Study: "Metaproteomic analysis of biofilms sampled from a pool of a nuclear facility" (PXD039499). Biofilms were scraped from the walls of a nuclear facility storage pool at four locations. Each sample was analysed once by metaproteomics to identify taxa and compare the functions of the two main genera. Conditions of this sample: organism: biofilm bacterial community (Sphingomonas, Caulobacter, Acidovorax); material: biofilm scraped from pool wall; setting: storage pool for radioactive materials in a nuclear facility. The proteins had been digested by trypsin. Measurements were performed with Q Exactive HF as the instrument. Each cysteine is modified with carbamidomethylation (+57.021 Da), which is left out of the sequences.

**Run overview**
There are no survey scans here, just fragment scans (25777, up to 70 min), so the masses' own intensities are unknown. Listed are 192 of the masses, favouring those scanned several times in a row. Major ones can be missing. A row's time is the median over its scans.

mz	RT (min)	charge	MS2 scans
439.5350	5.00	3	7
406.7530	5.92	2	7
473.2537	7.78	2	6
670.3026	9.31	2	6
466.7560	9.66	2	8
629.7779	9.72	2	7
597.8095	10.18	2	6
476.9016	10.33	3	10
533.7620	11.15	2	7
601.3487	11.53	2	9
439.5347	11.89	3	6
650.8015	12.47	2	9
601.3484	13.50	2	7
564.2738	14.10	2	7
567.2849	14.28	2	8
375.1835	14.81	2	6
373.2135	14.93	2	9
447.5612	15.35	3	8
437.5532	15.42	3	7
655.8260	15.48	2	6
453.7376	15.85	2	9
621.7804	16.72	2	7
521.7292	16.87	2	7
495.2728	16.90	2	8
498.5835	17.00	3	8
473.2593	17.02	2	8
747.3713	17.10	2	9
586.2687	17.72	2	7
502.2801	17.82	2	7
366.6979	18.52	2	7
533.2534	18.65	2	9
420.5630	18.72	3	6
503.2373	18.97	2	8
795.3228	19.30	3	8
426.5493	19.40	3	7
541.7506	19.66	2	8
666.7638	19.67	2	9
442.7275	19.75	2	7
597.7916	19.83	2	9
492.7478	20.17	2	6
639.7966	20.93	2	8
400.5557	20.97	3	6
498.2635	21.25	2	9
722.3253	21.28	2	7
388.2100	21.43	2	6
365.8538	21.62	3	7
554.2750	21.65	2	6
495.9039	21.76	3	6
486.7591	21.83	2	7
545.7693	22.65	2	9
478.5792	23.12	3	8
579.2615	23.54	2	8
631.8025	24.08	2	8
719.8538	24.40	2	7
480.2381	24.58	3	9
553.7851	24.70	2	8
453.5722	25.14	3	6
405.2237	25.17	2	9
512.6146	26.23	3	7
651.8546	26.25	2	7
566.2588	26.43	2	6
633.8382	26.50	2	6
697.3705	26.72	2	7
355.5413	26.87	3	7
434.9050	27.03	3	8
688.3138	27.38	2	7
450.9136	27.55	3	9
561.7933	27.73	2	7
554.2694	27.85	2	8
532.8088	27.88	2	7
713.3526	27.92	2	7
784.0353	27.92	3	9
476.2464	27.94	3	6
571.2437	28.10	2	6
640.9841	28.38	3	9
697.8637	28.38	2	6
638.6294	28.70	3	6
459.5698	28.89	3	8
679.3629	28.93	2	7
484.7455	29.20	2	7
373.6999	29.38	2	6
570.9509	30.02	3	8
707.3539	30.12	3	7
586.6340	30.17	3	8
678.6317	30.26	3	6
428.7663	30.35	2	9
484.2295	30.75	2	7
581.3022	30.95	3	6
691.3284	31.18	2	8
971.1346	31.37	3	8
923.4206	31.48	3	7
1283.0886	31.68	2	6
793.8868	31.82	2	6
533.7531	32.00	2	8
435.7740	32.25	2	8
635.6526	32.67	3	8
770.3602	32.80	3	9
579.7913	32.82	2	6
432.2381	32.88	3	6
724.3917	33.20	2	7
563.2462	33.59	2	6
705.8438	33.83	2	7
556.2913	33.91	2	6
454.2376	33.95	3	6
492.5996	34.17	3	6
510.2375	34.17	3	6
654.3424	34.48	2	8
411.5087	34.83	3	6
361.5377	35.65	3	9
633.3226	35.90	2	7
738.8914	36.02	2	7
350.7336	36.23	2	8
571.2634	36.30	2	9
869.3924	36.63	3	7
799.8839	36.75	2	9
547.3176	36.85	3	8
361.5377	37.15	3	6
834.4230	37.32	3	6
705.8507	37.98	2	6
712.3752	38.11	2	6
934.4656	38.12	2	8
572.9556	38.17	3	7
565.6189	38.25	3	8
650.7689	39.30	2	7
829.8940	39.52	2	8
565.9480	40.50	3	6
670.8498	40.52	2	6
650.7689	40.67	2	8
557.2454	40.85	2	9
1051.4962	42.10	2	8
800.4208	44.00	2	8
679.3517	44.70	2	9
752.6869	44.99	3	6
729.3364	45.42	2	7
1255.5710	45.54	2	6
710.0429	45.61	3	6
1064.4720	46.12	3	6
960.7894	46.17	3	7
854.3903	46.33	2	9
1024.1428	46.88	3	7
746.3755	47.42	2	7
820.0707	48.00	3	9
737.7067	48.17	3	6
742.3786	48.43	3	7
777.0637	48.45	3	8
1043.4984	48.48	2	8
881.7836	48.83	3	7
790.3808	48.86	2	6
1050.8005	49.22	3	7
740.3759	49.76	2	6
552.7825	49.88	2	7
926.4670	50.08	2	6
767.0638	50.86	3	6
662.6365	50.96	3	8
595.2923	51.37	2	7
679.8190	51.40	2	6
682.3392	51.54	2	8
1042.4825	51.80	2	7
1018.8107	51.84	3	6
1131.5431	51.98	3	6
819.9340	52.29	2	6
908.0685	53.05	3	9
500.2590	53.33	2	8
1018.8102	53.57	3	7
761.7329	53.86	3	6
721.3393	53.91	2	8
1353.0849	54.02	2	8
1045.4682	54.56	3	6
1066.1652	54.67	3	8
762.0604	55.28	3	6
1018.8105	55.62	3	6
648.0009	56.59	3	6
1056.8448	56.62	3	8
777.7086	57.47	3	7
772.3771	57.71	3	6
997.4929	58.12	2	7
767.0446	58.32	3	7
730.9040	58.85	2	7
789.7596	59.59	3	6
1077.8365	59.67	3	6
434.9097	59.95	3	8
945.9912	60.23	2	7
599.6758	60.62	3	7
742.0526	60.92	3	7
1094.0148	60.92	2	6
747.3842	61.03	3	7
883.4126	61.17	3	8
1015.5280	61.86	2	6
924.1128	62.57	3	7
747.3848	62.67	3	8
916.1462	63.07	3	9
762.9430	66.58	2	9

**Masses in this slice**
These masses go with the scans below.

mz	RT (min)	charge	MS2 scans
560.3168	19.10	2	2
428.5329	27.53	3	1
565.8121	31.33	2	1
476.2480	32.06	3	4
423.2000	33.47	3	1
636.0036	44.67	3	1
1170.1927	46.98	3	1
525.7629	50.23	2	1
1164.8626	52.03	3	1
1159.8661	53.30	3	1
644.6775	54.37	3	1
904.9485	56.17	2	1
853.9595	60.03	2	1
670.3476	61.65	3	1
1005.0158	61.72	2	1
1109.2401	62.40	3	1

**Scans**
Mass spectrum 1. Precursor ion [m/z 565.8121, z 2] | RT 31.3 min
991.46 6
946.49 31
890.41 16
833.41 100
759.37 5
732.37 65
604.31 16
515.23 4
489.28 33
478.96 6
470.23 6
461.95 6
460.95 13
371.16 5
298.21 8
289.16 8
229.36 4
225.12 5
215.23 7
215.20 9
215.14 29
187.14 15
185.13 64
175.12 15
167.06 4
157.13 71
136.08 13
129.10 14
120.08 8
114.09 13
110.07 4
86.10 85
Peak labels: [(175.12, "y1 +R"), (489.28, "y5"), (604.31, "y6 +D"), (732.37, "y8 +GA"), (833.41, "y9 +T"), (946.49, "y10 +I"), (185.13, "b2 +AI"), (298.21, "b3 +I"), (157.13, "a2"), (187.14, "int(IT-CO)"), (215.14, "int(IT)"), (86.10, "Imm-L/I")]
Leading candidate: AIITGADSGIGR
ID confidence: 0.99

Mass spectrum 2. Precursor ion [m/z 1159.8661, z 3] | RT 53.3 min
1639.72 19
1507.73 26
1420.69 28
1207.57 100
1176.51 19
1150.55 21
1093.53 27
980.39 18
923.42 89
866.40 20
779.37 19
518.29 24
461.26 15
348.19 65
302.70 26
Peak labels: [(348.19, "y4"), (461.26, "y5 +L"), (518.29, "y6 +G"), (779.37, "y8 +TC"), (866.40, "y9 +S"), (923.42, "y10 +G"), (1093.53, "y12 +GL"), (1150.55, "y13 +G"), (1207.57, "y14 +G"), (1420.69, "y17 +GGV"), (1507.73, "y18 +S"), (980.39, "b9"), (1176.51, "b11-H2O")]
Leading candidate: MSGECTSQVTISSVGGSAVMSGGVGGGLGSTCGLGSGK at M+1
ID confidence: 0.90

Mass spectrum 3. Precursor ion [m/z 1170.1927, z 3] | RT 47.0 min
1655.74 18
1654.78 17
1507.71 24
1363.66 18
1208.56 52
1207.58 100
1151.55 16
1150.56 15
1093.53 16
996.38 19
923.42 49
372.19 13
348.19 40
Peak labels: [(348.19, "y4"), (923.42, "y10"), (1093.53, "y12 +GL"), (1150.56, "y13 +G"), (1207.58, "y14 +G"), (1363.66, "y16 +GV"), (1507.71, "y18 +SG"), (996.38, "b9")]
Leading candidate: M[+15.9949]SGECTSQVTISSVGGSAVM[+15.9949]SGGVGGGLGSTCGLGSGK
ID confidence: 0.60

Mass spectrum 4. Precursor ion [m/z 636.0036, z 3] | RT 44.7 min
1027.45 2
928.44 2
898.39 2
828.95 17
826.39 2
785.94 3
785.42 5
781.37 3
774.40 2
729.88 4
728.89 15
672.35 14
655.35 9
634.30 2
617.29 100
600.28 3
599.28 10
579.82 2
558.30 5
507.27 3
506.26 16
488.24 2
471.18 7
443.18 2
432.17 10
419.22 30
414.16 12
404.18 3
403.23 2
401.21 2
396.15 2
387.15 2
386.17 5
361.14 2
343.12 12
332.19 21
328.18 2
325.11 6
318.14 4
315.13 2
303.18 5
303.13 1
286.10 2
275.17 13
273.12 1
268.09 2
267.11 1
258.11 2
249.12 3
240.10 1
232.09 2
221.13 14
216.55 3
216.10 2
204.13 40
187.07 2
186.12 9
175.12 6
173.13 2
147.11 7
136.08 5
Peak labels: [(175.12, "y1 +R"), (672.35, "y12²⁺"), (728.89, "y13²⁺ +L"), (785.42, "y14²⁺ +I"), (828.95, "y15²⁺ +S"), (249.12, "b2 +TF"), (318.14, "b3-H2O"), (221.13, "a2"), (136.08, "Imm-Y")]
Leading candidate: TFSILGEVQRPGNYPAR at M+1
ID confidence: 0.90

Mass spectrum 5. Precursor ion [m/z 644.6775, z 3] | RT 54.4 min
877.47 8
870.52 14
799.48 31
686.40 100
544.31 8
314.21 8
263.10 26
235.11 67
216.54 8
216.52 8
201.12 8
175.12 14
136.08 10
Peak labels: [(175.12, "y1 +R"), (686.40, "y6"), (799.48, "y7 +I"), (870.52, "y8 +A"), (263.10, "b2 +DF"), (235.11, "a2"), (201.12, "int(VT)")]
Leading candidate: DFVDKVTEQAIGQNVLR
ID confidence: 0.90

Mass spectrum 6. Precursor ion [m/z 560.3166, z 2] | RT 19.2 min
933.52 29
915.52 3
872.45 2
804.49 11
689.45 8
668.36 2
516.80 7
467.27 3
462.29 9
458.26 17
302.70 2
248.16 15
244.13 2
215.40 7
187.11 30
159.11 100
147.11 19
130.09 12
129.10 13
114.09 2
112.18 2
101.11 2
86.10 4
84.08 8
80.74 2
Peak labels: [(147.11, "y1 +K"), (248.16, "y2 +T"), (462.29, "y4 +TL"), (689.45, "y6 +KV"), (804.49, "y7 +D"), (933.52, "y8 +E"), (467.27, "y8²⁺"), (516.80, "y9²⁺ +V"), (187.11, "b2 +SV"), (129.10, "y1-H2O"), (130.09, "y1-NH3"), (915.52, "y8-H2O"), (458.26, "y8-H2O²⁺"), (159.11, "a2"), (244.13, "int(DK)"), (84.08, "Imm-K-NH3"), (86.10, "Imm-L/I"), (101.11, "Imm-K")]
Leading candidate: SVEDKVTLTK
ID confidence: 0.99

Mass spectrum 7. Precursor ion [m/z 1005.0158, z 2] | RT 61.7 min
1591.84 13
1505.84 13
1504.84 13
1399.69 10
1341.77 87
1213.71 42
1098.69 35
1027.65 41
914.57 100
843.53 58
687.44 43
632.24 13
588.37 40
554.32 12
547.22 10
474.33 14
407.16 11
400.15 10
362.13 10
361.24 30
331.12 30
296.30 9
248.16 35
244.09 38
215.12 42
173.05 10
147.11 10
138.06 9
Peak labels: [(147.11, "y1 +K"), (248.16, "y2 +T"), (361.24, "y3 +I"), (474.33, "y4 +I"), (588.37, "y5 +N"), (687.44, "y6 +V"), (843.53, "y8 +GV"), (914.57, "y9 +A"), (1027.65, "y10 +I"), (1098.69, "y11 +A"), (1213.71, "y12 +D"), (1341.77, "y14 +GA"), (1504.84, "y15 +Y"), (1591.84, "y16 +S"), (173.05, "b2 +DG"), (244.09, "b3 +A"), (331.12, "b4 +S"), (400.15, "b5-H2O"), (407.16, "int(YGAD)"), (1505.84, "y15 isotope")]
Leading candidate: DGASSSYGADAIAGVVNIITK
ID confidence: 0.99

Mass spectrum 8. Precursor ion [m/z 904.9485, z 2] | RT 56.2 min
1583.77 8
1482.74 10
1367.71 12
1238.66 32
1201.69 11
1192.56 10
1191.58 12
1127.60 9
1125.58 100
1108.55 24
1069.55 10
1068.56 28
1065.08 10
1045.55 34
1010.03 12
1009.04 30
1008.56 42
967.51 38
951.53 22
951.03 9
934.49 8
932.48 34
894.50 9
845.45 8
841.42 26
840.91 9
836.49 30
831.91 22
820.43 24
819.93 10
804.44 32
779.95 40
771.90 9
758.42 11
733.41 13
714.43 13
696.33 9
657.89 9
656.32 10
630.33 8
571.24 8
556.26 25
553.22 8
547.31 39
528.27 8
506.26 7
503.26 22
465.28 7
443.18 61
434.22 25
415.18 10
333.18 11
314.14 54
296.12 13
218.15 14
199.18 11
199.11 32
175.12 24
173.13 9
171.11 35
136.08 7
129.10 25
Peak labels: [(218.15, "y2 +AK"), (333.18, "y3 +D"), (434.22, "y4 +T"), (547.31, "y5 +L"), (733.41, "y7 +SV"), (804.44, "y8 +A"), (967.51, "y9 +Y"), (1068.56, "y10 +T"), (1125.58, "y11 +G"), (1238.66, "y12 +L"), (1367.71, "y13 +E"), (1482.74, "y14 +D"), (1583.77, "y15 +T"), (840.91, "y16²⁺ +P"), (571.24, "b6"), (129.10, "y1-H2O"), (1108.55, "y11-NH3"), (831.91, "y16-H2O²⁺"), (553.22, "b6-H2O"), (296.12, "int(PTD-H2O)"), (314.14, "int(PTD)"), (415.18, "int(DELG)"), (443.18, "int(PTDE)"), (556.26, "int(PTDEL)"), (136.08, "Imm-Y")]
Leading candidate: GAPTDELGTYASVLTDAK
ID confidence: 0.99

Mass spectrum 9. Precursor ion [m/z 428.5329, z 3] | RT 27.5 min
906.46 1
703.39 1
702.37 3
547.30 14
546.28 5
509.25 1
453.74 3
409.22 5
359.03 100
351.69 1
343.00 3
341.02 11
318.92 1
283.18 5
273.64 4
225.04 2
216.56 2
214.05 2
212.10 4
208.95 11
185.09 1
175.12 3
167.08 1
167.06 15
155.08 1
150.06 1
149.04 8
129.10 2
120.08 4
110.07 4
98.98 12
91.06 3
Peak labels: [(175.12, "y1 +R"), (409.22, "y3 +SF"), (546.28, "y4 +H"), (273.64, "y4²⁺"), (702.37, "y6 +GV"), (351.69, "y6²⁺"), (906.46, "y8 +GF"), (453.74, "y8²⁺"), (509.25, "y9-H2O²⁺"), (185.09, "b2-CH4SO"), (110.07, "Imm-H"), (120.08, "Imm-F")]
Leading candidate: TM[+15.9949]EGFGVHSFR
ID confidence: 0.90

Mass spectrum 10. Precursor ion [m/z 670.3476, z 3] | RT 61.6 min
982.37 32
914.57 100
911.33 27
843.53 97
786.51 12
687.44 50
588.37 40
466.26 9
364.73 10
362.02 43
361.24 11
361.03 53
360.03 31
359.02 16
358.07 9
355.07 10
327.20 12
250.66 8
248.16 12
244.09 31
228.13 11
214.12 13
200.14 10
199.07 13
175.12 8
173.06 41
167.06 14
Same neutral mass as scan 7, in a different charge state and at about the same time. Shared peaks include that scan's b2, b3, y2, y3, y5, y6, y8 and y9.
Peak labels: [(248.16, "y2 +TK"), (361.24, "y3 +I"), (588.37, "y5 +NI"), (687.44, "y6 +V"), (786.51, "y7 +V"), (843.53, "y8 +G"), (914.57, "y9 +A"), (173.06, "b2 +DG"), (244.09, "b3 +A"), (911.33, "b10"), (982.37, "b11 +A"), (200.14, "int(NI-CO)"), (214.12, "int(VN)"), (228.13, "int(NI)"), (327.20, "int(VNI)")]
Leading candidate: DGASSSYGADAIAGVVNIITK
ID confidence: 0.99

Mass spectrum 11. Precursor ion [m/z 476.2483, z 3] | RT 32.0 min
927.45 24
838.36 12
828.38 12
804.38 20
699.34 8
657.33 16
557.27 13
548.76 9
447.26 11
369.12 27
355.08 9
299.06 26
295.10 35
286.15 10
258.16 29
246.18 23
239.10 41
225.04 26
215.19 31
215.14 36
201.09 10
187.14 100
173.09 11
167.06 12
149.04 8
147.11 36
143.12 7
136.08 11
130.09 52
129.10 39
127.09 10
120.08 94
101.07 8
Peak labels: [(147.11, "y1 +K"), (246.18, "y2 +V"), (447.26, "y5 +GGS"), (699.34, "y7 +HD"), (828.38, "y8 +E"), (927.45, "y9 +V"), (557.27, "y10²⁺ +W"), (215.14, "b2 +TL"), (129.10, "y1-H2O"), (130.09, "y1-NH3"), (548.76, "y10-NH3²⁺"), (187.14, "a2")]
Leading candidate: TLVWVEHDGGSVK
ID confidence: 0.99

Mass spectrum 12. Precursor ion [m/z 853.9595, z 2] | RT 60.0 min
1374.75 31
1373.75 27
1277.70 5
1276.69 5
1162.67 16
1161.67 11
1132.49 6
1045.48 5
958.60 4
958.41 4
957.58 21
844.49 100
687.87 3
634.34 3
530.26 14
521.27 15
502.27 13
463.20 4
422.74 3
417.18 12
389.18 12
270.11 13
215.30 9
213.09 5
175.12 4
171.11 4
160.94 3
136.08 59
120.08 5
Peak labels: [(175.12, "y1 +R"), (521.27, "y5"), (844.49, "y8 +PLI"), (422.74, "y8²⁺"), (957.58, "y9 +L"), (1161.67, "y11 +GF"), (1276.69, "y12 +D"), (1373.75, "y13 +P"), (171.11, "b2 +GL"), (213.09, "int(PD)"), (270.11, "int(PDG)"), (417.18, "int(PDGF)"), (530.26, "int(PDGFL)"), (120.08, "Imm-F"), (136.08, "Imm-Y"), (1277.70, "y12 isotope"), (1374.75, "y13 isotope")]
Leading candidate: GLYPDGFLPLIGTTSR
ID confidence: 0.99

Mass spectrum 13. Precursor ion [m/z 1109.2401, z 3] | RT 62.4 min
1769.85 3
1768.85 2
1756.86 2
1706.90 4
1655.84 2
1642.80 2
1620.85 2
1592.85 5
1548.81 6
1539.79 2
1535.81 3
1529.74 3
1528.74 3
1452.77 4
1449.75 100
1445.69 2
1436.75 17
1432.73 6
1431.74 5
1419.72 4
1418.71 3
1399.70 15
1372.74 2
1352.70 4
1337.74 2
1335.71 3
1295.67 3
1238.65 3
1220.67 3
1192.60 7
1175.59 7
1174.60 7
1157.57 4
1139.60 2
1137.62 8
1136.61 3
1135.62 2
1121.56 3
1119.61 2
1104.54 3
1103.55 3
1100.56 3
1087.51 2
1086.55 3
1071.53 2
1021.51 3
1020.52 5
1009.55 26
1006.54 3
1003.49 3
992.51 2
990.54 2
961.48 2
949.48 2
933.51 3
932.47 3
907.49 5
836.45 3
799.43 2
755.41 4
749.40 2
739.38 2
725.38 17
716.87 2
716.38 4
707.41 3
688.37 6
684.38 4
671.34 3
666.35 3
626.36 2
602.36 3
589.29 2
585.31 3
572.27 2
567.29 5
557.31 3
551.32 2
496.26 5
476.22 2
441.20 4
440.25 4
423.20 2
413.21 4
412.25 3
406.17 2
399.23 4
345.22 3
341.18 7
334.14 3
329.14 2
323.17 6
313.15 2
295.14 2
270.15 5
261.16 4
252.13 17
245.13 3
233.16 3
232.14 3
Peak labels: [(232.14, "y2 +GR"), (345.22, "y3 +I"), (602.36, "y6 +SGL"), (1009.55, "y9 +PYF"), (1137.62, "y10 +Q"), (1238.65, "y11 +T"), (1295.67, "y12 +G"), (1352.70, "y13 +G"), (1449.75, "y14 +P"), (725.38, "y14²⁺"), (1548.81, "y15 +V"), (261.16, "b2 +FI"), (589.29, "b5 +VDN"), (688.37, "b6 +V"), (949.48, "b8 +FN"), (1020.52, "b9 +A"), (1121.56, "b10 +T"), (1192.60, "b11 +A"), (992.51, "y9-NH3"), (1119.61, "y10-H2O"), (1431.74, "y14-H2O"), (1432.73, "y14-NH3"), (716.38, "y14-H2O²⁺"), (716.87, "y14-NH3²⁺"), (572.27, "b5-NH3"), (671.34, "b6-NH3"), (1003.49, "b9-NH3"), (1103.55, "b10-H2O"), (1104.54, "b10-NH3"), (1174.60, "b11-H2O"), (1175.59, "b11-NH3"), (1418.71, "b13-H2O"), (1419.72, "b13-NH3"), (233.16, "a2"), (245.13, "int(PF)"), (252.13, "int(TAP-H2O)"), (270.15, "int(TAP)"), (313.15, "int(PGGT)"), (329.14, "int(VDN)"), (341.18, "int(ATAP)"), (440.25, "int(PATAV)"), (476.22, "int(DNVF)"), (585.31, "int(PFPATA)")]
Leading candidate: FIVDNVFNATAPFPATAVPGGTQPYFSGLIGR at M+1
ID confidence: 0.99

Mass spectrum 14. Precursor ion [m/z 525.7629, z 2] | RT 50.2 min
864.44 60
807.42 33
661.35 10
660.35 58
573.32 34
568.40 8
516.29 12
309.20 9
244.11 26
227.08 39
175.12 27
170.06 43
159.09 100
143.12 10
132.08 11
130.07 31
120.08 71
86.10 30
Peak labels: [(175.12, "y1 +R"), (516.29, "y4 +PMI"), (573.32, "y5 +G"), (660.35, "y6 +S"), (807.42, "y7 +F"), (864.44, "y8 +G"), (244.11, "b2 +WG"), (86.10, "Imm-L/I"), (120.08, "Imm-F"), (159.09, "Imm-W")]
Leading candidate: WGFSGPMIR
ID confidence: 0.99

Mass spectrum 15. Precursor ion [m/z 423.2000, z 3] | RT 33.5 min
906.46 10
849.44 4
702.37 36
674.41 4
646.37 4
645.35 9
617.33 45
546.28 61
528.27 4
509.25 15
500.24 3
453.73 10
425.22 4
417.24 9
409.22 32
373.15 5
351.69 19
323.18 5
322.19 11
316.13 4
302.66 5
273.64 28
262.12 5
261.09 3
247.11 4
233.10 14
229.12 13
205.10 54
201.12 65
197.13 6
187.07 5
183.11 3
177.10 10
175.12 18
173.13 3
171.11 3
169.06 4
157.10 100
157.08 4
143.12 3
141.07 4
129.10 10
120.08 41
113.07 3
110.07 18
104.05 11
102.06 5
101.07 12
Compared with scan 9, the neutral mass is about 16.00 Da lighter. The peaks in common include that scan's y1, y3, y4, y4²⁺, y6, y6²⁺, y8 and y8²⁺.
Peak labels: [(175.12, "y1 +R"), (322.19, "y2 +F"), (409.22, "y3 +S"), (546.28, "y4 +H"), (273.64, "y4²⁺"), (645.35, "y5 +V"), (323.18, "y5²⁺"), (702.37, "y6 +G"), (351.69, "y6²⁺"), (849.44, "y7 +F"), (425.22, "y7²⁺"), (906.46, "y8 +G"), (453.73, "y8²⁺"), (233.10, "b2 +TM"), (528.27, "y4-H2O"), (509.25, "y9-H2O²⁺"), (205.10, "a2"), (129.10, "int(GV-CO)"), (157.10, "int(GV)"), (169.06, "int(EG-H2O)"), (187.07, "int(EG)"), (261.09, "int(ME)"), (262.12, "int(GFG)"), (102.06, "Imm-E"), (104.05, "Imm-M"), (110.07, "Imm-H"), (120.08, "Imm-F")]
Leading candidate: TMEGFGVHSFR
ID confidence: 0.99

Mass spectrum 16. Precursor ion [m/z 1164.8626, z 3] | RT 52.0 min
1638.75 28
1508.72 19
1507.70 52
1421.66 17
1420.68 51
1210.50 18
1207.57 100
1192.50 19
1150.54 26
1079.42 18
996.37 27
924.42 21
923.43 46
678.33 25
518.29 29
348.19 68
Peak labels: [(348.19, "y4"), (518.29, "y6 +GL"), (678.33, "y7 +C"), (923.43, "y10 +GST"), (1150.54, "y13 +GGL"), (1207.57, "y14 +G"), (1420.68, "y17 +GGV"), (1507.70, "y18 +S"), (1638.75, "y19 +M"), (996.37, "b9"), (1210.50, "b11 +TI"), (1079.42, "b10-H2O"), (1192.50, "b11-H2O")]
Leading candidate: M[+15.9949]SGECTSQVTISSVGGSAVMSGGVGGGLGSTCGLGSGK
ID confidence: 0.90

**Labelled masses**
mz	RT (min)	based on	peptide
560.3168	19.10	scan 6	SVEDKVTLTK
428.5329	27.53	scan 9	TM[+15.9949]EGFGVHSFR
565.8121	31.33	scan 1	AIITGADSGIGR
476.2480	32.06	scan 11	TLVWVEHDGGSVK
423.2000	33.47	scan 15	TMEGFGVHSFR
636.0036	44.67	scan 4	TFSILGEVQRPGNYPAR at M+1
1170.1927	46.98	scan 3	M[+15.9949]SGECTSQVTISSVGGSAVM[+15.9949]SGGVGGGLGSTCGLGSGK (uncertain)
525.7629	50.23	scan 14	WGFSGPMIR
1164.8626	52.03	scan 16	M[+15.9949]SGECTSQVTISSVGGSAVMSGGVGGGLGSTCGLGSGK
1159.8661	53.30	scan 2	MSGECTSQVTISSVGGSAVMSGGVGGGLGSTCGLGSGK at M+1
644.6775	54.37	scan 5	DFVDKVTEQAIGQNVLR
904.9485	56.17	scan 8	GAPTDELGTYASVLTDAK
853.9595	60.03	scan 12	GLYPDGFLPLIGTTSR
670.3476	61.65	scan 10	DGASSSYGADAIAGVVNIITK
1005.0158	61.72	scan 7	DGASSSYGADAIAGVVNIITK
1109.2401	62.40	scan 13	FIVDNVFNATAPFPATAVPGGTQPYFSGLIGR at M+1